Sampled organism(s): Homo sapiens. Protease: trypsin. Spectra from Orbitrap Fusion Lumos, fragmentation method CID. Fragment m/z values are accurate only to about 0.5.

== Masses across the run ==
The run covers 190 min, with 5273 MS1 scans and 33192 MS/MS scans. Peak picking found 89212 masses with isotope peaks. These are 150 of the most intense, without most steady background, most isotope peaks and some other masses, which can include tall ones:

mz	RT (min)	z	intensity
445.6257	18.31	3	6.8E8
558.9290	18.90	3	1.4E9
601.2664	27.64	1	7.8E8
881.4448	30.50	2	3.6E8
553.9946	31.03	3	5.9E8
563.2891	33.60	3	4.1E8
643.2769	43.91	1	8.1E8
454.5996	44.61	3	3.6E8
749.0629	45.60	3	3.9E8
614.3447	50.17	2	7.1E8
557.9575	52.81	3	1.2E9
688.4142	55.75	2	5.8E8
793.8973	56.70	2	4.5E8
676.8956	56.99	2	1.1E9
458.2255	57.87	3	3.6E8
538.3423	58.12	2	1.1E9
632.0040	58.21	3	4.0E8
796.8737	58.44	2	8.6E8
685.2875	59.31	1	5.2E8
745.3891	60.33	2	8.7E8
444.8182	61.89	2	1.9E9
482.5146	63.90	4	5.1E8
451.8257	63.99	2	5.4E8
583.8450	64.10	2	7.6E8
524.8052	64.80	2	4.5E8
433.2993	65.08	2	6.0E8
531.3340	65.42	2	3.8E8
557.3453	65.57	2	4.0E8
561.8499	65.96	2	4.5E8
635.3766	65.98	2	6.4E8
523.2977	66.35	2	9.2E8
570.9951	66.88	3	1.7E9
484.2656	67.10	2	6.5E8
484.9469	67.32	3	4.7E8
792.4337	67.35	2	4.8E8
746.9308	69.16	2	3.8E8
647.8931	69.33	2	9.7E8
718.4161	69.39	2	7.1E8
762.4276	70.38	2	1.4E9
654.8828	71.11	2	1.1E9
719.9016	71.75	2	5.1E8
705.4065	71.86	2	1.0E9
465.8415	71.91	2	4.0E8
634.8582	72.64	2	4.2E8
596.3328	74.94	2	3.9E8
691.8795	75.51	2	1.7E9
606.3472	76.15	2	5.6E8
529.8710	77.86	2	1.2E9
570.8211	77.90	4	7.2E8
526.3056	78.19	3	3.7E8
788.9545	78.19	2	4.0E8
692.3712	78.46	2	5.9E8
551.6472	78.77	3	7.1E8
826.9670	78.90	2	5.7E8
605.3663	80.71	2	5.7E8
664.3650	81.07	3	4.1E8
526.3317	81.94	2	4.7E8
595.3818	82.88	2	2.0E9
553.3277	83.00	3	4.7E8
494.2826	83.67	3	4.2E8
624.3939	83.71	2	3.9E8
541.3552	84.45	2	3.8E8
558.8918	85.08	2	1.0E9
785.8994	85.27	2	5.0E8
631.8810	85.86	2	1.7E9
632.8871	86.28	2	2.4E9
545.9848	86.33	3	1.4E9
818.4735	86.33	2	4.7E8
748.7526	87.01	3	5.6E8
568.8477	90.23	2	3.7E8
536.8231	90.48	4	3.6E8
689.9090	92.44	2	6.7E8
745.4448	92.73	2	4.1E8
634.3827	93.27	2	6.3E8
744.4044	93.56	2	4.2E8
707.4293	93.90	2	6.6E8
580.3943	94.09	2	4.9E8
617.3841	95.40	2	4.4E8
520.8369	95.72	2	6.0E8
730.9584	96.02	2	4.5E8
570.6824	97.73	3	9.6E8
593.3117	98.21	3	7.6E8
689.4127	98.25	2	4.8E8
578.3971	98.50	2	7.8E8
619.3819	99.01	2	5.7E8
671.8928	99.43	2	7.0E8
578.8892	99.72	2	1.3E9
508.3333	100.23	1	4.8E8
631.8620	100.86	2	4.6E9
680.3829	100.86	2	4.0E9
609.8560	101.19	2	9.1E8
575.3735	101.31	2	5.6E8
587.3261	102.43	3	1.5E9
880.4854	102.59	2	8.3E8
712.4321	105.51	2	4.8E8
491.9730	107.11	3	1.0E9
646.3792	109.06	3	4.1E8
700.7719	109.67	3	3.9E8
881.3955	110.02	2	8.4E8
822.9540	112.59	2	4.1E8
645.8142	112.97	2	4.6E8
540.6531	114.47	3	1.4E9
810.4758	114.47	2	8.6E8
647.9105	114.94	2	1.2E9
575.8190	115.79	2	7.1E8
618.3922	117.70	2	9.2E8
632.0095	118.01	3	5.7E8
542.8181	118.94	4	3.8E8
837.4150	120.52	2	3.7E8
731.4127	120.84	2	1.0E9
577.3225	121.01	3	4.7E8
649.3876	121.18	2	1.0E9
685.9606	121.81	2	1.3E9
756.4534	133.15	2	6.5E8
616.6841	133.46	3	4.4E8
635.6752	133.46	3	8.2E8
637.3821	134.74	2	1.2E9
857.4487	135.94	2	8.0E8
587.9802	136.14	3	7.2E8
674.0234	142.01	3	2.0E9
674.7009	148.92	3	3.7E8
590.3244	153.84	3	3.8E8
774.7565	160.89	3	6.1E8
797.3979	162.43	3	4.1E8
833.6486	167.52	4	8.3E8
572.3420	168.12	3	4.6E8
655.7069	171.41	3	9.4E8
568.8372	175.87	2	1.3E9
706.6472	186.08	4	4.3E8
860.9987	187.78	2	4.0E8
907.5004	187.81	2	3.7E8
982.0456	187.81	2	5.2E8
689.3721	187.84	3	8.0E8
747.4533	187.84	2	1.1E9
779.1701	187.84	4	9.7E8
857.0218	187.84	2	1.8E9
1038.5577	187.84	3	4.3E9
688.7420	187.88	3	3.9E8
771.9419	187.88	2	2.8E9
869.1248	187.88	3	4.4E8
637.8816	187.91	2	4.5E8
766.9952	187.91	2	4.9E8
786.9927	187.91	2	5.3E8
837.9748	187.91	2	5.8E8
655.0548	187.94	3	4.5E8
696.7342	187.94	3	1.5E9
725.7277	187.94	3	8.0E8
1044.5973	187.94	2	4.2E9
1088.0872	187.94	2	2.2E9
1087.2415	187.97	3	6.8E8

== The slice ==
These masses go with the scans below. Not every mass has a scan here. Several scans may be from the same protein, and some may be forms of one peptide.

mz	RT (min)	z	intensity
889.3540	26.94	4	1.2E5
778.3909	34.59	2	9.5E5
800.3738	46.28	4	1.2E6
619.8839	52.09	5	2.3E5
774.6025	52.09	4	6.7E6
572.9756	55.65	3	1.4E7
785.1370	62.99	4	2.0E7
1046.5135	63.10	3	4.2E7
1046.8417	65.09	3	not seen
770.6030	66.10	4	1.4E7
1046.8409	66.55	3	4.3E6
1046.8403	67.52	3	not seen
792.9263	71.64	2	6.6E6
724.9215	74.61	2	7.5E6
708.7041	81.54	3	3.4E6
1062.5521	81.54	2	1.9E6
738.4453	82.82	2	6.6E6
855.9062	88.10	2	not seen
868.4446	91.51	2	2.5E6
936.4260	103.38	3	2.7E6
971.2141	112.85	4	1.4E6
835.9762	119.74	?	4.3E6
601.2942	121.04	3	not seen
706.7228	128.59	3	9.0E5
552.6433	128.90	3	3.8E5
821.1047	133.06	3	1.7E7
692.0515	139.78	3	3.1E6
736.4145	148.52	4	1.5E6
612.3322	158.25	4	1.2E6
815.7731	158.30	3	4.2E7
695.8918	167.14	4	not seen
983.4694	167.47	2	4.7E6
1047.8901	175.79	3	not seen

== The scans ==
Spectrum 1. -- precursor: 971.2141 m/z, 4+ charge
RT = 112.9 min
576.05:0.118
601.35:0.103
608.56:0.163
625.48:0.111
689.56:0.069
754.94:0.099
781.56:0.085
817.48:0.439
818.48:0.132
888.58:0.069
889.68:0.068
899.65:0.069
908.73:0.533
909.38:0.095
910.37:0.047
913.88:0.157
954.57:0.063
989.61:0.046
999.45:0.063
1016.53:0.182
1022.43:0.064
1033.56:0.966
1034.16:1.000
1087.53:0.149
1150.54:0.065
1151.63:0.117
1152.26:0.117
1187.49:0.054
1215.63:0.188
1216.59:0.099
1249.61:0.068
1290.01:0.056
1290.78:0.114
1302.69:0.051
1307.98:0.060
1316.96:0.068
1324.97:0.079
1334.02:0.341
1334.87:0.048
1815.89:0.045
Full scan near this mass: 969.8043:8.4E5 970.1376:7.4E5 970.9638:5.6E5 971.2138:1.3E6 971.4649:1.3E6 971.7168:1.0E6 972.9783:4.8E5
Top candidate: [TMT6plex]-EDEMTDEAVGDSAEK[TMT6plex]PPTFASPETAPEVETSR selected as M+1 (0.90)
Fragment matches:
b8^2 576.05
y11^2 608.56
b9^2 625.48
b12^2 754.94
y7 817.48
y7 iso1 818.48
y8 888.58
y17-H2O^2 899.65
y17^2 908.73
y9 989.61
y27^3 1016.53
b15^2 1033.56
y18^2 1087.53
b8 1150.54
y19^2 1151.63
y20^2 1187.49
y11 1215.63
y11 iso1 1216.59
b9 1249.61
b20^2 1290.01
y12 1302.69
y23^2 1316.96
b21^2 1334.02
y17 1815.89

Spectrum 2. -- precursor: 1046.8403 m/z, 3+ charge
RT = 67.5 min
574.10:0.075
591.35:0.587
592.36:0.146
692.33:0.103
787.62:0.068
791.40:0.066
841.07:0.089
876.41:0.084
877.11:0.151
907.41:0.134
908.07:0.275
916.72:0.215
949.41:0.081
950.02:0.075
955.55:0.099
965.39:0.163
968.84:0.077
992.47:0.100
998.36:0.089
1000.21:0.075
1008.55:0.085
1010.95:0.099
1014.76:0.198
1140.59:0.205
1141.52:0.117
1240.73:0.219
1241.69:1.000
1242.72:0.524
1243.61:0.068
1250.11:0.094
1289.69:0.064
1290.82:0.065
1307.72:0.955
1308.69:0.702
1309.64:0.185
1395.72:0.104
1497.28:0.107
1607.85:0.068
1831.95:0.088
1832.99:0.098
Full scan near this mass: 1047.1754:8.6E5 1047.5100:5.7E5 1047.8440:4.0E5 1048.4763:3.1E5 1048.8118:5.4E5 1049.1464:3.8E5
Top candidate: [TMT6plex]-QQAAYYGQ[Deamidated]TPGPGGPQPPPTQQGQQQAQ (0.30); or [TMT6plex]-Q[Deamidated]QAAYYGQTPGPGGPQPPPTQQGQQQAQ (0.15); or [TMT6plex]-QQ[Deamidated]AAYYGQTPGPGGPQPPPTQQGQQQAQ (0.10); or none of these (0.45)
Fragment matches (best match):
y7 787.62
b5 791.40
b16-H2O^2 907.41
b16^2 916.72
b17^2 965.39
b8 1140.59
b8 iso1 1141.52
b22^2 1240.73
b9 1241.69
b9 iso1 1242.72
y12-H2O 1289.69
y12-NH3 1290.82
y12 1307.72
y12 iso1 1308.69
b11 1395.72
b16 1831.95
b16 iso1 1832.99

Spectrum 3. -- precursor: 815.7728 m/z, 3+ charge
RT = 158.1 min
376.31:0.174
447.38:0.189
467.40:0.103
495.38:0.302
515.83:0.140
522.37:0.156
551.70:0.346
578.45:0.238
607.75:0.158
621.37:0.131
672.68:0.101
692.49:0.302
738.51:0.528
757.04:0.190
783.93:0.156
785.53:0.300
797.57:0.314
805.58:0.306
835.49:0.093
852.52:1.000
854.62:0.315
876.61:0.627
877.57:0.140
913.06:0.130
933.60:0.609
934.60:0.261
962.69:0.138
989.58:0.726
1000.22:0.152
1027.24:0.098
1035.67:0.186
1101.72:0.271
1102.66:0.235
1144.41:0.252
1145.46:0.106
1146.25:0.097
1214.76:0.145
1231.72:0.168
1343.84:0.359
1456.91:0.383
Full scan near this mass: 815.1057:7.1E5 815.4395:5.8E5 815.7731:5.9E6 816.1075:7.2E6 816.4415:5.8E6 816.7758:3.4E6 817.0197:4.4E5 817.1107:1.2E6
Top candidate: [TMT6plex]-YEVALAGPALELHNC[Carbamidomethyl]MAK[TMT6plex] (0.99)
Fragment matches:
y1 376.31
y2 447.38
y6^2 495.38
b2 522.37
b9^2 551.70
y3 578.45
b3 621.37
b11^2 672.68
b4 692.49
y4 738.51
y11^2 757.04
y12^2 785.53
b13^2 797.57
b5 805.58
y5-NH3 835.49
y5 852.52
b14^2 854.62
b6 876.61
y15^2 913.06
b7 933.60
y16^2 962.69
y6 989.58
b16^2 1000.22
y17^2 1027.24
b17^2 1035.67
b9 1101.72
y7 1102.66
b10 1214.76
y8 1231.72
b11 1343.84
b12 1456.91

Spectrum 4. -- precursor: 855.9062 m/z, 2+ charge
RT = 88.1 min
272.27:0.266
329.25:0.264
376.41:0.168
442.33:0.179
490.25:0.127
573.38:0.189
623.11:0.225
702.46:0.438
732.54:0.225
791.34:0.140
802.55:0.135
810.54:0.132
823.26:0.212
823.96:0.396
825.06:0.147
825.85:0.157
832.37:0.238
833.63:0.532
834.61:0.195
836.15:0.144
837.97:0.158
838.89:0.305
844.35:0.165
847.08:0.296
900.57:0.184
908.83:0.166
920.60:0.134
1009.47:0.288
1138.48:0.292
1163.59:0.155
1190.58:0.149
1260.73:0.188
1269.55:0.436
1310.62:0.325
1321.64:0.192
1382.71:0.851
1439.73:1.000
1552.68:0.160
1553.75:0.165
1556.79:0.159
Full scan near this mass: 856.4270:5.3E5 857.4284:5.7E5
Top candidate: [TMT6plex]-VIMEMSTC[Carbamidomethyl]EEPR (0.99)
Fragment matches:
y2 272.27
b1 329.25
b2 442.33
b3 573.38
b4 702.46
y6 791.34
b5 833.63
b5 iso1 834.61
precursor-H2O^2 847.08
b6 920.60
y8 1009.47
y9 1138.48
b8-H2O 1163.59
y10 1269.55
b9 1310.62
y11 1382.71
b10 1439.73

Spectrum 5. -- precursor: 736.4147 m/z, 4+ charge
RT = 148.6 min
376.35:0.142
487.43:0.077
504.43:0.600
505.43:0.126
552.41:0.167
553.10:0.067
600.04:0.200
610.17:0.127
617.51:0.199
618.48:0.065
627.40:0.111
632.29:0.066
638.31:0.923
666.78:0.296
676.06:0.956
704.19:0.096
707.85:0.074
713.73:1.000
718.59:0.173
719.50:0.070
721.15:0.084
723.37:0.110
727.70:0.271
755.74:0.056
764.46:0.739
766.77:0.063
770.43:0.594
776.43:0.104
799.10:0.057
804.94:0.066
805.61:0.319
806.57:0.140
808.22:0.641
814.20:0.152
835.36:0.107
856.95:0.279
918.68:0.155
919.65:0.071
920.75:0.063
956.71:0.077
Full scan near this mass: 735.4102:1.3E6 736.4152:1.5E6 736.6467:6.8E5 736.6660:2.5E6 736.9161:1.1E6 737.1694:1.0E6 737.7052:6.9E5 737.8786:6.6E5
Top candidate: [TMT6plex]-YRPQTLN[Deamidated]DLISHQDILSTIQK[TMT6plex] (0.65); or [TMT6plex]-YRPQ[Deamidated]TLNDLISHQDILSTIQK[TMT6plex] (0.25); or [TMT6plex]-YR[Deamidated]PQTLNDLISHQDILSTIQK[TMT6plex] (0.05)
Fragment matches (best match):
y1 376.35
y2-NH3 487.43
y2 504.43
y2 iso1 505.43
b7^2 552.41
b13^3 600.04
b8^2 610.17
y3 617.51
b14^3 or y9^2 638.31
b9^2 666.78
b15^3 676.06
b16^3 713.73
y4 718.59
y4 iso1 719.50
b10^2 723.37
b18^3 776.43
y5 805.61
b19^3 814.20
b12^2 835.36
y6 918.68
y6 iso1 919.65
b14^2 956.71

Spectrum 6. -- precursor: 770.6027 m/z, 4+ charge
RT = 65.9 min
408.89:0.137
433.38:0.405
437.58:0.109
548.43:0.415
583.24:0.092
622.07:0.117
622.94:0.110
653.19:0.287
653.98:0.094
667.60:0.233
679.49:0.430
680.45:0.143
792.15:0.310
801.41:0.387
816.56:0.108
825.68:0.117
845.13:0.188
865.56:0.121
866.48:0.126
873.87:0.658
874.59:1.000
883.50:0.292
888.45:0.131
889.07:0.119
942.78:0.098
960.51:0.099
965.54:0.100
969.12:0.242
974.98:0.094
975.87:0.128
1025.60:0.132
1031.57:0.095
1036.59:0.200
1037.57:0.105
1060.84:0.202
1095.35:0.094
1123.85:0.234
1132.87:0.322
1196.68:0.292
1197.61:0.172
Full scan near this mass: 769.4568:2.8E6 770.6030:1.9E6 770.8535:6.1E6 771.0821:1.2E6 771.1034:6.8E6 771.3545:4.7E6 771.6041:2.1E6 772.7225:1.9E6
Top candidate: [TMT6plex]-NNFTC[Carbamidomethyl]VAC[Carbamidomethyl]HPTEDC[Carbamidomethyl]IASGHMDGK[TMT6plex] (0.99)
Fragment matches:
y5^2 408.89
y2 433.38
y6^2 437.58
y3 548.43
y14^3 583.24
y10^2 653.19
b9^2 667.60
y4 679.49
y4 iso1 680.45
y19^3 792.15
b19^3 801.41
y5 816.56
y13^2 825.68
b20^3 845.13
b5 866.48
y14^2 873.87
b13^2 888.45
y15^2 942.78
y7 960.51
b6 965.54
y8 1031.57
b7 1036.59
b7 iso1 1037.57
b16^2 1060.84
b18^2 1132.87
b8 1196.68
b8 iso1 1197.61

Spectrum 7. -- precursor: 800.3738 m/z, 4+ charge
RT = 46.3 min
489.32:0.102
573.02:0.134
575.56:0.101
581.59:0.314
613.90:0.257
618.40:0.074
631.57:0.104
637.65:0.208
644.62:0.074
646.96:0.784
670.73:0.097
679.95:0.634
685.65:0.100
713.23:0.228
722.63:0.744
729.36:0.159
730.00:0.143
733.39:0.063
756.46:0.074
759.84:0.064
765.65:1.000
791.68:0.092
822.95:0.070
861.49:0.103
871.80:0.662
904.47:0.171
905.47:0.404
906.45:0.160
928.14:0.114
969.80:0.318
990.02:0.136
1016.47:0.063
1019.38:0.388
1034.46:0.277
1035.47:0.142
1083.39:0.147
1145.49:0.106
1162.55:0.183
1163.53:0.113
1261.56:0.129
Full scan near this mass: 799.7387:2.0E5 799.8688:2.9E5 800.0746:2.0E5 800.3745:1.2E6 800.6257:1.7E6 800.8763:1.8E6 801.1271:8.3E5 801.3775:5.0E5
Top candidate: [TMT6plex]-FPDREENAVHSTEPVVQEN[Deamidated]GDEAGEGR (0.75); or none of these (0.25)
Fragment matches:
y5 489.32
b13^3 581.59
b14^3 613.90
y6 618.40
y12^2 631.57
b9^2 644.62
b15^3 646.96
b16^3 679.95
b10^2 713.23
b17^3 722.63
y14^2 729.36
y7 733.39
b11^2 756.46
b18^3 765.65
b20^3 822.95
b21^3 861.49
b13^2 871.80
b22^3 904.47
y9 905.47
y9 iso1 906.45
b23^3 928.14
b15^2 969.80
b25^3 990.02
y10-H2O 1016.47
b16^2 1019.38
y10 1034.46
y10 iso1 1035.47
b17^2 1083.39
y11-NH3 1145.49
y11 1162.55
y11 iso1 1163.53
y12 1261.56

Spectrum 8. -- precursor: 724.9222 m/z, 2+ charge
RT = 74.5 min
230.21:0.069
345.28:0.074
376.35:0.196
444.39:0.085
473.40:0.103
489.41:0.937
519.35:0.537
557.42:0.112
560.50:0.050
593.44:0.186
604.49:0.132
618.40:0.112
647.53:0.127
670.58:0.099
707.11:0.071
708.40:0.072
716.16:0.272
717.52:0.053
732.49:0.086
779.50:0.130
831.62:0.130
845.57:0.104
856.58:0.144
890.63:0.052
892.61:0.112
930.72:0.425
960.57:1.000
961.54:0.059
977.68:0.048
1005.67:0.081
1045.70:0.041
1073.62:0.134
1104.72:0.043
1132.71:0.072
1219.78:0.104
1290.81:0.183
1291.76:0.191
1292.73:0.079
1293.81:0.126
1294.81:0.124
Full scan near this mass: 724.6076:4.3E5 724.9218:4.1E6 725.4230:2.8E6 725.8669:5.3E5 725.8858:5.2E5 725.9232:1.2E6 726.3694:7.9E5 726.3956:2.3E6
Top candidate: [TMT6plex]-SSDVNIDIK[TMT6plex] (0.99)
Fragment matches:
y1 or a2 376.35
y2 489.41
b3 519.35
y3 604.49
b4 618.40
precursor-H2O^2 716.16
y4 717.52
b5 732.49
y5 831.62
b6 845.57
y6 930.72
b7 960.57
b7 iso1 961.54
b8 1073.62
y8 1132.71

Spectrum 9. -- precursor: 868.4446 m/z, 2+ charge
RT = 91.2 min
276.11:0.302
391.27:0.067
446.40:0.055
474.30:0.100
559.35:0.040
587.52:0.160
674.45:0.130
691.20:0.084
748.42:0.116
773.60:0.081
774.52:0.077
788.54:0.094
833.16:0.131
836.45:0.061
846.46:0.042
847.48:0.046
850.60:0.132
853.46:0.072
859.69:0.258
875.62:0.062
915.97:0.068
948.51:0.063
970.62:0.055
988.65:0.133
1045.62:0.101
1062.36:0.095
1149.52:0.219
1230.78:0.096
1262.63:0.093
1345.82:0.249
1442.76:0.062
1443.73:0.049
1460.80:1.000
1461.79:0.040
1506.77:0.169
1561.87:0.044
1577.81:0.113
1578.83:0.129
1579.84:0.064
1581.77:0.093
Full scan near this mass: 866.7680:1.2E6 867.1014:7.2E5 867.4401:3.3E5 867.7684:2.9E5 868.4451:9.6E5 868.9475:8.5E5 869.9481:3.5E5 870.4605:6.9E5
Top candidate: [TMT6plex]-PFLSNSLGGQDDTR (0.99)
Fragment matches:
y2 276.11
y3 391.27
a2 446.40
b2 474.30
a3 559.35
b3 587.52
b4 674.45
y6 691.20
y7 748.42
b5 788.54
a6 847.48
precursor-H2O^2 859.69
b6 875.62
y9 948.51
b7-H2O 970.62
b7 988.65
b8 1045.62
y10 1062.36
y11 1149.52
b10 1230.78
y12 1262.63
b11 1345.82
b12-H2O 1442.76
b12 1460.80
b12 iso1 1461.79
b13 1561.87

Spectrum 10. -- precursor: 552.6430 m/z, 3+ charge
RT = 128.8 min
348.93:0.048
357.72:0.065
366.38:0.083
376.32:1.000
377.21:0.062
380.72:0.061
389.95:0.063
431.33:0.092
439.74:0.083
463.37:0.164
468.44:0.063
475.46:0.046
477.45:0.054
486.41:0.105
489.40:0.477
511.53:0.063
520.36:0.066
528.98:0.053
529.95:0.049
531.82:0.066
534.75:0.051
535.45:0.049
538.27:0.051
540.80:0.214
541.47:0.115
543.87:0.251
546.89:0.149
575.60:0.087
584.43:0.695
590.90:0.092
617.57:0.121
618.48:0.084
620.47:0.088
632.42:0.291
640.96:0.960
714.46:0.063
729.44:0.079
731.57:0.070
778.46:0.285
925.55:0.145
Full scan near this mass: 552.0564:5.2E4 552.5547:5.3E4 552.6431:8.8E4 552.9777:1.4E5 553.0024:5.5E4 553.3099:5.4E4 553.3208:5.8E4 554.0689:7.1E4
Top candidate: [TMT6plex]-EGGFSAFNQLK[TMT6plex] (0.99)
Fragment matches:
y4^2 366.38
y1 376.32
y1 iso1 377.21
b6^2 389.95
y5^2 439.74
b7^2 463.37
y6^2 475.46
y2 489.40
b8-H2O^2 511.53
b8^2 520.36
precursor-H2O^3 546.89
b9-H2O^2 575.60
b9^2 584.43
y3 617.57
b4 620.47
b10^2 640.96
y4-NH3 714.46
y4 731.57
b6 778.46
b7 925.55

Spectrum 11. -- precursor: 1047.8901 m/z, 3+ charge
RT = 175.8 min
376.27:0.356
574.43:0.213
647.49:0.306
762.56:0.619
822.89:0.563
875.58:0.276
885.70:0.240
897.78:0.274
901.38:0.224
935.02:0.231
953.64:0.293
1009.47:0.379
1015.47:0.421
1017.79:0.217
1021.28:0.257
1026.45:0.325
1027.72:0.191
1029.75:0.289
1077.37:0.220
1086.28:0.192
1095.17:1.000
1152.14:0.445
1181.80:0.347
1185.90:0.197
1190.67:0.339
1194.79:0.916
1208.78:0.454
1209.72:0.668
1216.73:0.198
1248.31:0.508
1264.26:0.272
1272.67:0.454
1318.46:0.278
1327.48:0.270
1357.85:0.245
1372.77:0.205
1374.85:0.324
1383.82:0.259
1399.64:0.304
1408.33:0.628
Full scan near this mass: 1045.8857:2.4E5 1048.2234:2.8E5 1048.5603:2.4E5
Top candidate: NLVTGIQLNPNNHLQLYSC[Carbamidomethyl]SLDGTIK[TMT6plex] (0.99)
Fragment matches:
y1 376.27
y4 647.49
y5 762.56
y6 875.58
b16^2 885.70
b9 953.64
y17-H2O^2 1086.28
y17^2 1095.17
y18^2 1152.14
b21-H2O^2 1181.80
b21^2 1190.67
y19^2 1208.78
y9 1209.72
b22^2 1248.31
y20^2 1272.67
b24-H2O^2 1318.46
b24^2 1327.48
y22^2 1357.85
y10 1372.77
b25-H2O^2 1374.85
b25^2 1383.82
y23^2 1408.33

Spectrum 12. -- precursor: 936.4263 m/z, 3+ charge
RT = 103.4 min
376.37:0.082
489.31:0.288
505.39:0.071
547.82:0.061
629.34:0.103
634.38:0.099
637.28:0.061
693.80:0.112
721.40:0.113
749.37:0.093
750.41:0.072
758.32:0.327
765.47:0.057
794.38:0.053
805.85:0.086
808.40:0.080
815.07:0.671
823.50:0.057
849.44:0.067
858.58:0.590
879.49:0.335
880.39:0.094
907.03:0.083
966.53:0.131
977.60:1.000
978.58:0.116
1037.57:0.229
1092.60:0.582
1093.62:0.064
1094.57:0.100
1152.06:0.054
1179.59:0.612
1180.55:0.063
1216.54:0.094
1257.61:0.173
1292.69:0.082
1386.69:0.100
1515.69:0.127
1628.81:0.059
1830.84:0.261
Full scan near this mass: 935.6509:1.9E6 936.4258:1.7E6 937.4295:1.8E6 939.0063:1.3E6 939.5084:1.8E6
Top candidate: [TMT6plex]-ASSDMSASAGYEEISDPDMEEK[TMT6plex] (0.99)
Fragment matches:
y1 376.37
y6^2 489.31
y2 505.39
b10^2 547.82
b11^2 629.34
y3 634.38
b12^2 693.80
b5 721.40
b13-H2O^2 749.37
b13^2 758.32
y4 765.47
b14-H2O^2 805.85
b6 808.40
b14^2 815.07
b15-H2O^2 849.44
b15^2 858.58
b7 879.49
b16-H2O^2 907.03
b8 966.53
y6 977.60
y6 iso1 978.58
b9 1037.57
y7 1092.60
y7 iso1 1093.62
b10 1094.57
b20^2 1152.06
y8 1179.59
y8 iso1 1180.55
b21^2 1216.54
b11 1257.61
y9 1292.69
b12 1386.69
b13 1515.69
b14 1628.81
b16 1830.84

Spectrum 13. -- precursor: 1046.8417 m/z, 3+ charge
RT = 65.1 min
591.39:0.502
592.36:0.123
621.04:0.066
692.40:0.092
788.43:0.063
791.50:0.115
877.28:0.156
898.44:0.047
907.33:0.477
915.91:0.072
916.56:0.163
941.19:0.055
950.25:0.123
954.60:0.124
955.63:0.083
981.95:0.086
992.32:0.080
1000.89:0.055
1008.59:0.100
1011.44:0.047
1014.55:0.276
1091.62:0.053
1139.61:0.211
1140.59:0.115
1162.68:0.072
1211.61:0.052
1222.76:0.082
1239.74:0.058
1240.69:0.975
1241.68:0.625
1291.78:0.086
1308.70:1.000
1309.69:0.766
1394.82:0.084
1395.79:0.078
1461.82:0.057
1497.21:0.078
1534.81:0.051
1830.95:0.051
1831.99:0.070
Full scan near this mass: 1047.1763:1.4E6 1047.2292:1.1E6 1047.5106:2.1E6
Top candidate: [TMT6plex]-QQAAYYGQTPGPGGPQPPPTQQGQQ[Deamidated]QAQ (0.25); or [TMT6plex]-QQAAYYGQTPGPGGPQPPPTQQGQ[Deamidated]QQAQ (0.20); or [TMT6plex]-QQAAYYGQTPGPGGPQPPPTQQGQQQ[Deamidated]AQ (0.20); or [TMT6plex]-QQAAYYGQTPGPGGPQPPPTQQGQQQAQ[Deamidated] (0.10); or none of these (0.25)
Fragment matches (best match):
b9^2 621.04
y7 788.43
b5 791.50
y8-H2O 898.44
b16-H2O^2 907.33
b16^2 915.91
y8 916.56
y19-H2O^2 941.19
b6 954.60
b6 iso1 955.63
b7 1011.44
b8 1139.61
b8 iso1 1140.59
y11 1211.61
b9-H2O 1222.76
b9 1240.69
b9 iso1 1241.68
y12-NH3 or y25^2 1291.78
y12 1308.70
y12 iso1 1309.69
b11 1394.82
b11 iso1 1395.79
b16 1830.95
b16 iso1 1831.99

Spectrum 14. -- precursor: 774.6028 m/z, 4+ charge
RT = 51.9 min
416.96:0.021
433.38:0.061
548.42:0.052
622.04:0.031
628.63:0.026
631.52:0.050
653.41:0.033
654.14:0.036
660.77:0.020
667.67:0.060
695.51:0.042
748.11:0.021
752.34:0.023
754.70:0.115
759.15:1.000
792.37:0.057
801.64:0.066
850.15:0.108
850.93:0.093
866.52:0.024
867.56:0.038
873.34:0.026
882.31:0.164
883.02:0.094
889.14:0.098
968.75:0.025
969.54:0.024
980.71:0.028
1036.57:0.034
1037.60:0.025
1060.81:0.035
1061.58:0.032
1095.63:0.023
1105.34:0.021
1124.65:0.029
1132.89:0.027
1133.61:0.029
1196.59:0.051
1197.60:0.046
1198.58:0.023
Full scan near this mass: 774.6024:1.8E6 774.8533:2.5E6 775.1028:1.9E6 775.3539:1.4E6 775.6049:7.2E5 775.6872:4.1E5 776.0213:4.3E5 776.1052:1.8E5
Relative to scan 6, the neutral mass is about 16.00 Da heavier. Recurring here: scan 6's b5, b7, b8, y2 and y3. Shifted by that mass, divided by the ion's charge: that scan's b20^3 to 850.15, y4 to 695.51, y14^2 to 882.31.
Top candidate: [TMT6plex]-NNFTC[Carbamidomethyl]VAC[Carbamidomethyl]HPTEDC[Carbamidomethyl]IASGHM[Oxidation]DGK[TMT6plex] (0.99)
Fragment matches:
y2 433.38
y3 548.42
y4 695.51
b20^3 850.15
b5 866.52
y14^2 882.31
b7 1036.57
b7 iso1 1037.60
b8 1196.59
b8 iso1 1197.60

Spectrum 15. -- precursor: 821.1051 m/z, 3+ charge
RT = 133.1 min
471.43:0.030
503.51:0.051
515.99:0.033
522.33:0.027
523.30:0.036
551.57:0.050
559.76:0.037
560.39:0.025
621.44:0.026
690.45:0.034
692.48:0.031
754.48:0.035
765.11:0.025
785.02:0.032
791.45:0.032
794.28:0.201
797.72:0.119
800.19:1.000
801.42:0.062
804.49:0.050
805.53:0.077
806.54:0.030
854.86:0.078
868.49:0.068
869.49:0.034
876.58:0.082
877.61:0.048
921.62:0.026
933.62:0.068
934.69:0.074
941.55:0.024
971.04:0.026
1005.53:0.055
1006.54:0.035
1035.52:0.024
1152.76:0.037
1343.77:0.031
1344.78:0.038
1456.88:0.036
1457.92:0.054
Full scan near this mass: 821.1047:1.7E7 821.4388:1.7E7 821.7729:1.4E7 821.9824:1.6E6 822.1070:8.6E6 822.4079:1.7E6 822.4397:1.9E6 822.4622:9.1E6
Relative to scan 3, the neutral mass is about 16.00 Da heavier. The peaks in common include scan 3's b3, b4, b5, b6, b7, b11, b12 and b13^2. Moved by the same mass, divided by the ion's charge: that scan's y4 to 754.48, y5 to 868.49, y6 to 1005.53, y11^2 to 765.11.
Top candidate: [TMT6plex]-YEVALAGPALELHNC[Carbamidomethyl]M[Oxidation]AK[TMT6plex] (0.99)
Fragment matches:
b2 522.33
b3 621.44
b4 692.48
y4 754.48
y11^2 765.11
b13^2 797.72
b5 805.53
b5 iso1 806.54
y5 868.49
y5 iso1 869.49
b6 876.58
b6 iso1 877.61
b7 933.62
b15^2 934.69
y6 1005.53
y6 iso1 1006.54
b11 1343.77
b12 1456.88

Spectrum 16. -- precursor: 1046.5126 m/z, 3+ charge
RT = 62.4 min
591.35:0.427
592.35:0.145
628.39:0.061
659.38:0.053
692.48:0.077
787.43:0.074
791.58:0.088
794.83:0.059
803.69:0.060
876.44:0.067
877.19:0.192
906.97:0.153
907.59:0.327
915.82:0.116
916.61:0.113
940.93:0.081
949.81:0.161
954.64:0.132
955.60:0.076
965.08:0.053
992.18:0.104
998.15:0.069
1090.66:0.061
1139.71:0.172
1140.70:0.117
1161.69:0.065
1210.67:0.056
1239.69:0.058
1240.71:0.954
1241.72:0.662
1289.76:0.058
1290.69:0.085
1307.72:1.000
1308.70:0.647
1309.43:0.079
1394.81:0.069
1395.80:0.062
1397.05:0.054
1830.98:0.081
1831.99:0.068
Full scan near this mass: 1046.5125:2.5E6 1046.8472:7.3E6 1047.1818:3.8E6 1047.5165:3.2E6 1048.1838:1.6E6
Top candidate: [TMT6plex]-QQAAYYGQTPGPGGPQPPPTQQGQQQAQ (0.90)
Fragment matches:
b4 628.39
y6 659.38
y7 787.43
b5 791.58
b14^2 803.69
b16-H2O^2 906.97
b16^2 915.82
b6 954.64
b8 1139.71
b8 iso1 1140.70
y11 1210.67
b9 1240.71
b9 iso1 1241.72
y12-H2O 1289.76
y12-NH3 1290.69
y12 1307.72
y12 iso1 1308.70
b11 1394.81
b11 iso1 1395.80
b25^2 1397.05
b16 1830.98
b16 iso1 1831.99

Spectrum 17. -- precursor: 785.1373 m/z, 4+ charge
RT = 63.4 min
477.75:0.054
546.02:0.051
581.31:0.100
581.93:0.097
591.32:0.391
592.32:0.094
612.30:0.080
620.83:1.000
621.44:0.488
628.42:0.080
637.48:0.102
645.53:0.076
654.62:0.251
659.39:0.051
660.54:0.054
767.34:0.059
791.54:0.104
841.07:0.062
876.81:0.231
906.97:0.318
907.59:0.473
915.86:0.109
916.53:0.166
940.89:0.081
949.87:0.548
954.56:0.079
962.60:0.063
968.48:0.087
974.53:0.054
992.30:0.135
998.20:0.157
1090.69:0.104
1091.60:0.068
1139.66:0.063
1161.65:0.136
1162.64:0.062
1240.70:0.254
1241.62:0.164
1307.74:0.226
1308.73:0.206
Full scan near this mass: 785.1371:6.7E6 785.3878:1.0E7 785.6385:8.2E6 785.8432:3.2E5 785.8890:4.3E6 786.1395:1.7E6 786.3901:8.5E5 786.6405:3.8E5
The same neutral mass as scan 16, in a different charge state. Recurring here: scan 16's b4, b5, b6, b8, b9, y6 and y12.
Top candidate: [TMT6plex]-QQAAYYGQTPGPGGPQPPPTQQGQQQAQ (0.90)
Fragment matches:
b9^2 620.83
b4 628.42
y6 659.39
b5 791.54
b16-H2O^2 906.97
b16^2 or y8 915.86
b6 954.56
b8 1139.66
b9 1240.70
b9 iso1 1241.62
y12 1307.74
y12 iso1 1308.73

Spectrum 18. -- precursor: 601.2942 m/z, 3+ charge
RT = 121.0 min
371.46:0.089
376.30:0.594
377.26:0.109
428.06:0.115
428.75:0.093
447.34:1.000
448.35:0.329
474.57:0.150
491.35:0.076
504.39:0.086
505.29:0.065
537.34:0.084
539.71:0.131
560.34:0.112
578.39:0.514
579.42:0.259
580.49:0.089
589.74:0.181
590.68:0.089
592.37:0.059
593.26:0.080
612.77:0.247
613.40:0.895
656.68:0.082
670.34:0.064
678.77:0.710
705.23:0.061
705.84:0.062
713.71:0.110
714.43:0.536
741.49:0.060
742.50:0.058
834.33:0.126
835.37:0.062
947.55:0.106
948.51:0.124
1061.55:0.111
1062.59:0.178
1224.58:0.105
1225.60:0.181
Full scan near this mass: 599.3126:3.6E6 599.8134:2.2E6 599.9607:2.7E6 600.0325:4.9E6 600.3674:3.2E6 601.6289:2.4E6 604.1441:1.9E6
Top candidate: NC[Carbamidomethyl]ETDTLINYMAK[TMT6plex] (0.99)
Fragment matches:
y4^2 371.46
y1 376.30
y1 iso1 377.26
y2 447.34
y2 iso1 448.35
b8^2 474.57
y3-H2O 560.34
y3 578.39
y3 iso1 579.42
b10^2 612.77
b11^2 678.77
b12^2 713.71
y4 741.49
b7 834.33
b7 iso1 835.37
b8 947.55
b9 1061.55
b10 1224.58

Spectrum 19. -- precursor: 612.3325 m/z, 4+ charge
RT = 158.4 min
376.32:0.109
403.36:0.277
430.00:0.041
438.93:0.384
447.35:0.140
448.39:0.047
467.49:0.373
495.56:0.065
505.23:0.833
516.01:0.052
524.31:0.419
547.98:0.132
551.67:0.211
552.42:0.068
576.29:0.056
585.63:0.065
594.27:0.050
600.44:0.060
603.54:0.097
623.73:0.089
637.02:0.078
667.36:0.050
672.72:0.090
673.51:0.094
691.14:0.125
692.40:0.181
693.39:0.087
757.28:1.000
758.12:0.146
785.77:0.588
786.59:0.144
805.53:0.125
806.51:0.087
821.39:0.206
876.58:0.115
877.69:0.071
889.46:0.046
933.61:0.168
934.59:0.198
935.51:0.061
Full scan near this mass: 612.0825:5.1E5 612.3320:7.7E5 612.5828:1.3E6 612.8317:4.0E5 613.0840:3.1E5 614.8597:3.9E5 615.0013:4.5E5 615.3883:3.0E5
Top candidate: [TMT6plex]-YEVALAGPALELHNC[Carbamidomethyl]MAK[TMT6plex] selected as M+1 (0.98)
Fragment matches:
y1 376.32
b6^2 438.93
y2 447.35
y2 iso1 448.39
b7^2 467.49
y11^3 505.23
y12^3 524.31
y13^3 547.98
b9^2 or y7^2 551.67
b11^2 or y9^2 672.72
b4 692.40
b4 iso1 693.39
y11^2 757.28
y12^2 785.77
b5 805.53
y13^2 821.39
b6 876.58
b7 933.61
b15^2 934.59

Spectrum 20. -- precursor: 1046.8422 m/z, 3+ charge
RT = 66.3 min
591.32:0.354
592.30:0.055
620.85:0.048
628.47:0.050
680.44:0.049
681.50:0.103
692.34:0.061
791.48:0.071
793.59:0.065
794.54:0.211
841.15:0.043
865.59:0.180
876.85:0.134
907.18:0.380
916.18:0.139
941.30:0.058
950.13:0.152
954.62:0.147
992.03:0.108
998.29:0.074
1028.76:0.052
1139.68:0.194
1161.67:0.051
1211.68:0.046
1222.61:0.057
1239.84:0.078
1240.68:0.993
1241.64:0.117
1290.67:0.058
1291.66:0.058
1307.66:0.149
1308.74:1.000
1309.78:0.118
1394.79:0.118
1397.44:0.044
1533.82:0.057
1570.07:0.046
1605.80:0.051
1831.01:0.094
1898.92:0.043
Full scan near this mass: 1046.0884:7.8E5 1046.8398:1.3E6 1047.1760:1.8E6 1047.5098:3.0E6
Top candidate: [TMT6plex]-QQAAYYGQTPGPGGPQPPPTQQGQQ[Deamidated]QAQ (0.20); or [TMT6plex]-QQAAYYGQTPGPGGPQPPPTQQGQ[Deamidated]QQAQ (0.20); or [TMT6plex]-QQAAYYGQTPGPGGPQPPPTQQGQQQ[Deamidated]AQ (0.10); or [TMT6plex]-QQAAYYGQTPGPGGPQPPPTQQGQQQAQ[Deamidated] (0.10); or none of these (0.40)
Fragment matches (best match):
b4 628.47
b5 791.48
b14-H2O^2 794.54
b16-H2O^2 907.18
b16^2 916.18
b6 954.62
b8 1139.68
y11 1211.68
b9-H2O 1222.61
b9 1240.68
b9 iso1 1241.64
y12-H2O 1290.67
y12 1308.74
b11 1394.79
b25^2 1397.44
y14 1533.82
b14 1605.80
b16 1831.01
y19 1898.92

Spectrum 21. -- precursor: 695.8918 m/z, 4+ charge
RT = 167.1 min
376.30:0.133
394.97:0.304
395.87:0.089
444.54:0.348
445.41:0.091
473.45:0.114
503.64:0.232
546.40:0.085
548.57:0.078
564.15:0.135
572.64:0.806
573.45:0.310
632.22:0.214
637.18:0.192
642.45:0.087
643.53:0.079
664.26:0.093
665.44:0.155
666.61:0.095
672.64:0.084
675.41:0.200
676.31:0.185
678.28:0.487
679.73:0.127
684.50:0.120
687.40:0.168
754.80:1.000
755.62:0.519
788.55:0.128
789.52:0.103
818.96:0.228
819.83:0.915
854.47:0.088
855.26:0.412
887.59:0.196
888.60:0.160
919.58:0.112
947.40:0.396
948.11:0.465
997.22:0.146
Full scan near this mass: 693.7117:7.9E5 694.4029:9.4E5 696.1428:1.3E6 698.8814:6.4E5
Top candidate: [TMT6plex]-GIM[Oxidation]QLVGQAEPESVLLVHGEAK[TMT6plex] selected as M+1 (0.80); or none of these (0.20)
Fragment matches:
y1 376.30
b5^2 394.97
y12^3 503.64
y8^2 548.57
b4 675.41
y12^2 754.80
b5 788.55
y13^2 818.96
y14^2 854.47
b6 887.59
y16^2 947.40

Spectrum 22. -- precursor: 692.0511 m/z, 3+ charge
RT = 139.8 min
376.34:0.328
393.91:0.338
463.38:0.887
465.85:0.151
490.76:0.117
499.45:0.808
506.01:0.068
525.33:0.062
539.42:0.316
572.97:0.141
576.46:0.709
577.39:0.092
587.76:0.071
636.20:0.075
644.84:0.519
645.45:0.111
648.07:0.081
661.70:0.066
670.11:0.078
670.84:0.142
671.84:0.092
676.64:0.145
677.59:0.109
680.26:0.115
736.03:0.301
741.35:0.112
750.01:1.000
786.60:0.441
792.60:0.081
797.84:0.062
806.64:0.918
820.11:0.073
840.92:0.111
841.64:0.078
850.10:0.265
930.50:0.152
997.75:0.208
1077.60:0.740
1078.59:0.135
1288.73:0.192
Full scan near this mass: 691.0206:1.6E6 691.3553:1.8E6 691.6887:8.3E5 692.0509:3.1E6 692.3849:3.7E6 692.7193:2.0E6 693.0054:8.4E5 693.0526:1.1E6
Top candidate: [TMT6plex]-HFEGTEFPNPLISK[TMT6plex] (0.99)
Fragment matches:
y1 376.34
y5^2 393.91
y2 463.38
b6^2 465.85
y7^2 499.45
b7^2 539.42
y8^2 572.97
y3 576.46
y3 iso1 577.39
b8^2 587.76
b9^2 644.84
b11-H2O^2 or b11-NH3^2 741.35
b11^2 750.01
y5 786.60
b12^2 806.64
b13-H2O^2 840.92
b13^2 850.10
b6 930.50
y7 997.75
b7 1077.60
b7 iso1 1078.59
b9 1288.73

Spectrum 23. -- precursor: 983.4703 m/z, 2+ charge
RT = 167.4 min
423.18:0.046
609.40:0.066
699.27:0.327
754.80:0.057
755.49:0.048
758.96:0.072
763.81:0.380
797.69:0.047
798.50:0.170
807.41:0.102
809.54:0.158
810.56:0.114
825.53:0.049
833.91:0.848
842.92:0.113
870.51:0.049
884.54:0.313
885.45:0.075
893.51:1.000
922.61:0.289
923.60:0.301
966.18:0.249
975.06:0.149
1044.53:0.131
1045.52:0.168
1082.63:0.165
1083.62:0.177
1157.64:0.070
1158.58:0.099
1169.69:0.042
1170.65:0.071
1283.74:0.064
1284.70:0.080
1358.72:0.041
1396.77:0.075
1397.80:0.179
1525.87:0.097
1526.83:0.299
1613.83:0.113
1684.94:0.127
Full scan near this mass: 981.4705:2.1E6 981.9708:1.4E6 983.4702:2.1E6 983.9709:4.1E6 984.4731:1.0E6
Top candidate: [TMT6plex]-YSESLLC[Carbamidomethyl]SNLESATY (0.99)
Fragment matches:
y4-H2O 423.18
b3 609.40
b5 809.54
y8 884.54
y8 iso1 885.45
b6 922.61
y9 1044.53
b7 1082.63
y10 1157.64
b8 1169.69
b9 1283.74
b10 1396.77
b11 1525.87

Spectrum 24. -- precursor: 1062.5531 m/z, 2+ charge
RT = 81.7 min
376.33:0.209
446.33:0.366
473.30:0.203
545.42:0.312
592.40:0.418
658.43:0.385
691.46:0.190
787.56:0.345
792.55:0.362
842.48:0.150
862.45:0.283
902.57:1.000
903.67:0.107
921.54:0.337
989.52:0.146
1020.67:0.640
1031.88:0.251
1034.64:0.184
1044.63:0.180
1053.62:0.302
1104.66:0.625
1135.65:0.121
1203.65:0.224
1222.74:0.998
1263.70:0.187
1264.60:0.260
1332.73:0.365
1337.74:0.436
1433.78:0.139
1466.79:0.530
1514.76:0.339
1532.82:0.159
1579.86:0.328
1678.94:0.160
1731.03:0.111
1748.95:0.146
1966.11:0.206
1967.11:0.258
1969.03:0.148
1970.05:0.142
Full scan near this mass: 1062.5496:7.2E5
Top candidate: [TMT6plex]-SEVIEDSDVETVSEK[TMT6plex] (0.99)
Fragment matches:
y1 376.33
b2 446.33
b3 545.42
y3 592.40
b4 658.43
y4 691.46
b5 787.56
y5 792.55
b6 902.57
b6 iso1 903.67
y6 921.54
b7 989.52
y7 1020.67
precursor-H2O^2 1053.62
b8 1104.66
y8 1135.65
b9 1203.65
y9 1222.74
b10 1332.73
y10 1337.74
b11 1433.78
y11 1466.79
b12-H2O 1514.76
b12 1532.82
y12 1579.86
y13 1678.94
b14-H2O 1731.03
b14 1748.95

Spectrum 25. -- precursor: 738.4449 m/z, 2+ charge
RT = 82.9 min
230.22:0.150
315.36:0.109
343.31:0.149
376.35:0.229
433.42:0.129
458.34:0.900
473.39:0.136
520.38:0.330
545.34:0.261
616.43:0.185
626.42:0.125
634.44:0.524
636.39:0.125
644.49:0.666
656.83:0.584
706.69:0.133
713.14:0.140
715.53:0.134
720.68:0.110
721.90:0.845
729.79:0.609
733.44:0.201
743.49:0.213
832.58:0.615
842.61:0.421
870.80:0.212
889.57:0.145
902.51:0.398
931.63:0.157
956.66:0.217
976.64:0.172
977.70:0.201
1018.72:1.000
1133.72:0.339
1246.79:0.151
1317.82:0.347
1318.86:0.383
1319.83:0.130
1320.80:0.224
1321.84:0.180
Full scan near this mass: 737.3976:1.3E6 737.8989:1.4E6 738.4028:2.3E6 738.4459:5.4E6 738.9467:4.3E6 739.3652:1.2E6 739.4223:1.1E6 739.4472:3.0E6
Top candidate: [TMT6plex]-LDSVVVNSGK[TMT6plex] (0.99)
Fragment matches:
a1 315.36
b1 343.31
y1 376.35
y2 433.42
b2 458.34
y3 520.38
b3 545.34
a4 or y4-H2O 616.43
b4-H2O 626.42
y4 634.44
b4 644.49
y5-H2O or a5 715.53
precursor-H2O^2 729.79
y5 733.44
b5 743.49
y6 832.58
b6 842.61
y7 931.63
b7 956.66
y8 1018.72
y9 1133.72

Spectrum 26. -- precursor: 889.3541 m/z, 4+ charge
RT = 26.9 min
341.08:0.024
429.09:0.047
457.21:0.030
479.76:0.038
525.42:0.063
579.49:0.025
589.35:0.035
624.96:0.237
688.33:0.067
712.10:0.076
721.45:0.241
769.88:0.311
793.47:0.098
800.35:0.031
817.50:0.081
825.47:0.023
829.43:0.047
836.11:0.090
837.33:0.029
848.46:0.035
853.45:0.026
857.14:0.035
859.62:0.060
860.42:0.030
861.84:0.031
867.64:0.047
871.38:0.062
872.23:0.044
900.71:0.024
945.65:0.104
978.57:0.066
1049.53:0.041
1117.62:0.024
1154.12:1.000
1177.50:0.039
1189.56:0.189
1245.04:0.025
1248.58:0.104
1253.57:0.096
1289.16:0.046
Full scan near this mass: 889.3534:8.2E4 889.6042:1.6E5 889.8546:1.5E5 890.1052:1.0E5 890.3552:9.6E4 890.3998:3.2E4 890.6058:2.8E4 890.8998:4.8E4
Top candidate: [TMT6plex]-SC[Carbamidomethyl]EDPC[Carbamidomethyl]AQAPC[Carbamidomethyl]EQQC[Carbamidomethyl]EPGGPQGYSC[Carbamidomethyl]HC[Carbamidomethyl]R (0.60); or none of these (0.40)
Fragment matches:
b9^2 624.96
y12^2 688.33
b4 721.45
y19^3 769.88
y20^3 793.47
b5-H2O 800.35
y21^3 836.11
y24^3 945.65
b6 978.57
y19^2 1154.12
b8 1177.50
y20^2 1189.56
b9 1248.58
y21^2 1253.57
y22^2 1289.16

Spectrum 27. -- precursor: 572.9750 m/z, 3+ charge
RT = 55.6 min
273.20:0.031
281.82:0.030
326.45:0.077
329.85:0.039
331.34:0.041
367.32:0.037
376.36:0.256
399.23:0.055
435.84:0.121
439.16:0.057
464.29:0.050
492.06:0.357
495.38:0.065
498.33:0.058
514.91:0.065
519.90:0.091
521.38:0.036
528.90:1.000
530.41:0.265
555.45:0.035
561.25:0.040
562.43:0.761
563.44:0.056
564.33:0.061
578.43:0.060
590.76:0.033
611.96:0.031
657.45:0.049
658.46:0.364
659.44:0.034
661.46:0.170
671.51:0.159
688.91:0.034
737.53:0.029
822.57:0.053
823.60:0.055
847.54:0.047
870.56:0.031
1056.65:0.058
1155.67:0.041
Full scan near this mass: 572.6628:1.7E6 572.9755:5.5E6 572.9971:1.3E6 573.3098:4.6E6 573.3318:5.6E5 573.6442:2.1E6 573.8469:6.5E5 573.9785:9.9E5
Top candidate: [TMT6plex]-HQYPDGEVWK[TMT6plex] (0.99)
Fragment matches:
y2^2 281.82
b3^2 329.85
y3^2 331.34
b1 367.32
y1 376.36
b5^2 435.84
b6^2 464.29
b2 495.38
b7-H2O^2 519.90
y7-H2O^2 521.38
b7^2 528.90
y7^2 530.41
y2 562.43
y2 iso1 563.44
b8^2 578.43
y8^2 611.96
b3 658.46
b3 iso1 659.44
y3 661.46
b9^2 671.51
b4-H2O 737.53
y5 847.54
b5 870.56
b7 1056.65
b8 1155.67

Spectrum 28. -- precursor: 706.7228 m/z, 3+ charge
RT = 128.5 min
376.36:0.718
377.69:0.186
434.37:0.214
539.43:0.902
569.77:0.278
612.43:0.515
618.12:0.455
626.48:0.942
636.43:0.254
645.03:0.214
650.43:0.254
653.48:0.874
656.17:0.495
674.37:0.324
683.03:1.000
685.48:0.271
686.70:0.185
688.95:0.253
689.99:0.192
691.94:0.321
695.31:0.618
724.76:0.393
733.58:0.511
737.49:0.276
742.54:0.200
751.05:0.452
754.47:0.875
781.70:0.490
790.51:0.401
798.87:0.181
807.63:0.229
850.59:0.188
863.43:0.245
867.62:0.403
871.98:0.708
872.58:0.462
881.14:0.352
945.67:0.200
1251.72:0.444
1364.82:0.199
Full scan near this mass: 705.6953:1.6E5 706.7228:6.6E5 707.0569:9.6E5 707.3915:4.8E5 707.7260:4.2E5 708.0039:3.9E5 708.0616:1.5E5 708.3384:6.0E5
Top candidate: NNEFIVIHNGIITNYK[TMT6plex] (0.99)
Fragment matches:
y1 376.36
y4^2 377.69
y5^2 434.37
y2 539.43
b10^2 569.77
b11^2 626.48
y3-NH3 or y9-NH3^2 636.43
y9^2 645.03
y3 653.48
b12^2 683.03
b13^2 733.58
y4-NH3 737.49
y11^2 751.05
y4 754.47
b14-H2O^2 781.70
b14^2 790.51
y12^2 807.63
y5-NH3 850.59
b15-H2O^2 or b15-NH3^2 863.43
y5 867.62
b15^2 871.98
y13^2 881.14
y14^2 945.67
b11 1251.72
b12 1364.82

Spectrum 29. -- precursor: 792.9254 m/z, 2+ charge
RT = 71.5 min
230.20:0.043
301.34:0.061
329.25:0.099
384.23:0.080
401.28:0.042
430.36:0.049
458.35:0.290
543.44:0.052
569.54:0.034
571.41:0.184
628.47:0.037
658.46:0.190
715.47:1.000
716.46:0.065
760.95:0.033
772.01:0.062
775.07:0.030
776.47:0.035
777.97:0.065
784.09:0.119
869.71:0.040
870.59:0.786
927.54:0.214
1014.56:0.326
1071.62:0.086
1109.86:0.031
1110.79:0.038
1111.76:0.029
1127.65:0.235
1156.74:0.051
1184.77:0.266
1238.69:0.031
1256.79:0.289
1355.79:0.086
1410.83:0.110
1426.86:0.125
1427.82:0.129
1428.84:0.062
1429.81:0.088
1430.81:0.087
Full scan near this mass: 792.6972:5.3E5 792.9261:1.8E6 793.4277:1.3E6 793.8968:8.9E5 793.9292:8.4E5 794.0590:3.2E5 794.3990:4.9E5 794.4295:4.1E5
Top candidate: [TMT6plex]-VQ[Deamidated]ISPDSGGLPER (0.99)
Fragment matches:
a1 301.34
b1 329.25
y3-NH3 384.23
y3 401.28
a2 430.36
b2 458.35
a3 543.44
y5 or b3 571.41
y6 628.47
b4 658.46
y7 715.47
y7 iso1 716.46
precursor-H2O^2 784.09
b6 870.59
y9 927.54
y10 1014.56
b9 1071.62
y11 1127.65
a10 1156.74
b10 1184.77
y12-H2O 1238.69
y12 1256.79
b12 1410.83

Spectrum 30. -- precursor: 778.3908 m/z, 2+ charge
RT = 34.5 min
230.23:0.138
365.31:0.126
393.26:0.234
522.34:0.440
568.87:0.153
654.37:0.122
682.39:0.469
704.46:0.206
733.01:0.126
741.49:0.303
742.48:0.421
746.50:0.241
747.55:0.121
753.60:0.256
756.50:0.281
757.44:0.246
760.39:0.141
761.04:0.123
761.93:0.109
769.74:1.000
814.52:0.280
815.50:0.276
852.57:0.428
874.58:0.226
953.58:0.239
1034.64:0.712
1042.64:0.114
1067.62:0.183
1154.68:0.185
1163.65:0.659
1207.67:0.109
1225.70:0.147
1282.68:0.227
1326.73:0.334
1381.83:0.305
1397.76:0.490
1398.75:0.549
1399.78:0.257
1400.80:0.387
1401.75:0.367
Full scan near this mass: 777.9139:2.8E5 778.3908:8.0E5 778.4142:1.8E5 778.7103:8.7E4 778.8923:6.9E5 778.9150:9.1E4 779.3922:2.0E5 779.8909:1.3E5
Top candidate: [TMT6plex]-YEC[Carbamidomethyl]VATNSAGVR (0.99)
Fragment matches:
a1 365.31
b1 393.26
b2 522.34
a3 654.37
b3 682.39
y7 704.46
a4 753.60
precursor-H2O^2 769.74
b5 852.57
y9 874.58
b6 953.58
y10 1034.64
b7 1067.62
b8 1154.68
y11 1163.65
b9-H2O 1207.67
b9 1225.70
b10 1282.68
b11 1381.83

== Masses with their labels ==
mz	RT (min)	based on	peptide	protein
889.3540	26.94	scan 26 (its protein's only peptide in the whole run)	[TMT6plex]-SC[Carbamidomethyl]EDPC[Carbamidomethyl]AQAPC[Carbamidomethyl]EQQC[Carbamidomethyl]EPGGPQGYSC[Carbamidomethyl]HC[Carbamidomethyl]R (uncertain)	CD248, if the peptide is right (rests on one peptide)
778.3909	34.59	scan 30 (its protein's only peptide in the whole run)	[TMT6plex]-YEC[Carbamidomethyl]VATNSAGVR	PTPRS (rests on one peptide)
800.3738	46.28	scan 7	[TMT6plex]-FPDREENAVHSTEPVVQEN[Deamidated]GDEAGEGR (uncertain)	HDLBP, if the peptide is right
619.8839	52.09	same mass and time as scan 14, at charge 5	[TMT6plex]-NNFTC[Carbamidomethyl]VAC[Carbamidomethyl]HPTEDC[Carbamidomethyl]IASGHM[Oxidation]DGK[TMT6plex]	WDR75
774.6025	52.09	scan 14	[TMT6plex]-NNFTC[Carbamidomethyl]VAC[Carbamidomethyl]HPTEDC[Carbamidomethyl]IASGHM[Oxidation]DGK[TMT6plex]	WDR75
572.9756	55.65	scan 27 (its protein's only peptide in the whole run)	[TMT6plex]-HQYPDGEVWK[TMT6plex]	ENOSF1 (rests on one peptide)
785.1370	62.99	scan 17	[TMT6plex]-QQAAYYGQTPGPGGPQPPPTQQGQQQAQ	KHSRP
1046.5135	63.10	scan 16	[TMT6plex]-QQAAYYGQTPGPGGPQPPPTQQGQQQAQ	KHSRP
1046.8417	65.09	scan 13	[TMT6plex]-QQAAYYGQTPGPGGPQPPPTQQGQQ[Deamidated]QAQ (only a guess)	KHSRP, if the peptide is right
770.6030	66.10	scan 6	[TMT6plex]-NNFTC[Carbamidomethyl]VAC[Carbamidomethyl]HPTEDC[Carbamidomethyl]IASGHMDGK[TMT6plex]	WDR75
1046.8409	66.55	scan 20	[TMT6plex]-QQAAYYGQTPGPGGPQPPPTQQGQQ[Deamidated]QAQ (only a guess)	KHSRP, if the peptide is right
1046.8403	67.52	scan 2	[TMT6plex]-QQAAYYGQ[Deamidated]TPGPGGPQPPPTQQGQQQAQ (only a guess)	KHSRP, if the peptide is right
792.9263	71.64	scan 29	[TMT6plex]-VQ[Deamidated]ISPDSGGLPER	KHSRP
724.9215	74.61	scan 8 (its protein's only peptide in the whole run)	[TMT6plex]-SSDVNIDIK[TMT6plex]	TUT4 (rests on one peptide)
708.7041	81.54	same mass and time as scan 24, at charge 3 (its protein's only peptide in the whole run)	[TMT6plex]-SEVIEDSDVETVSEK[TMT6plex]	ESCO2 (rests on one peptide)
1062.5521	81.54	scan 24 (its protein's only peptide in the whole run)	[TMT6plex]-SEVIEDSDVETVSEK[TMT6plex]	ESCO2 (rests on one peptide)
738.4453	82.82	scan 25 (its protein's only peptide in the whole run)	[TMT6plex]-LDSVVVNSGK[TMT6plex]	NCOA6 (rests on one peptide)
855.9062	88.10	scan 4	[TMT6plex]-VIMEMSTC[Carbamidomethyl]EEPR	BLTP3B
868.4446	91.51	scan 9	[TMT6plex]-PFLSNSLGGQDDTR	SH3PXD2B
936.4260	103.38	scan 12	[TMT6plex]-ASSDMSASAGYEEISDPDMEEK[TMT6plex]	SH3PXD2B
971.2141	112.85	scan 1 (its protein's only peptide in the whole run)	[TMT6plex]-EDEMTDEAVGDSAEK[TMT6plex]PPTFASPETAPEVETSR selected as M+1	GON4L (rests on one peptide)
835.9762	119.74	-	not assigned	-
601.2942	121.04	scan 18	NC[Carbamidomethyl]ETDTLINYMAK[TMT6plex]	SEC24C
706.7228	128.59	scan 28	NNEFIVIHNGIITNYK[TMT6plex]	GFPT1
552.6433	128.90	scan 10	[TMT6plex]-EGGFSAFNQLK[TMT6plex]	SPG7
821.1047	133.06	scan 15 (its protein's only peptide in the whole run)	[TMT6plex]-YEVALAGPALELHNC[Carbamidomethyl]M[Oxidation]AK[TMT6plex]	BABAM1 (rests on one peptide)
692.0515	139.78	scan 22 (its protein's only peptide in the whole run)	[TMT6plex]-HFEGTEFPNPLISK[TMT6plex]	GON4L (rests on one peptide)
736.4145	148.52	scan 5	[TMT6plex]-YRPQTLN[Deamidated]DLISHQDILSTIQK[TMT6plex] (site uncertain)	RFC5
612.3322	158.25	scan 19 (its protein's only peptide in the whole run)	[TMT6plex]-YEVALAGPALELHNC[Carbamidomethyl]MAK[TMT6plex] selected as M+1	BABAM1 (rests on one peptide)
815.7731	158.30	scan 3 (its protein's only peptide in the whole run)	[TMT6plex]-YEVALAGPALELHNC[Carbamidomethyl]MAK[TMT6plex]	BABAM1 (rests on one peptide)
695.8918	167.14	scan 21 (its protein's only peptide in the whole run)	[TMT6plex]-GIM[Oxidation]QLVGQAEPESVLLVHGEAK[TMT6plex] selected as M+1 (uncertain)	INTS11, if the peptide is right (rests on one peptide)
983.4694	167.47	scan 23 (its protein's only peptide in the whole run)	[TMT6plex]-YSESLLC[Carbamidomethyl]SNLESATY	TOMM34 (rests on one peptide)
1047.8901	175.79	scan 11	NLVTGIQLNPNNHLQLYSC[Carbamidomethyl]SLDGTIK[TMT6plex]	WDR75

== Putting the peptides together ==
- Scans 1 and 22: 2 peptides of GON-4-like protein (GON4L, Q3T8J9). These scans cover residues 840-853 and 1541-1572 of its 2241 residues.
- Scans 6, 11 and 14: 2 peptides of WD repeat-containing protein 75 (WDR75, Q8IWA0). These scans cover residues 58-83 and 204-226 of its 830 residues.
- Scans 9 and 12: 2 peptides of SH3 and PX domain-containing protein 2B (SH3PXD2B, A1X283). These scans cover residues 498-519 and 806-819 of its 911 residues.
- Scans 16, 17 and 29: 2 peptides of Far upstream element-binding protein 2 (KHSRP, Q92945). These scans cover residues 178-190 and 684-711 of its 711 residues. Scans 2, 13 and 20 may belong here too.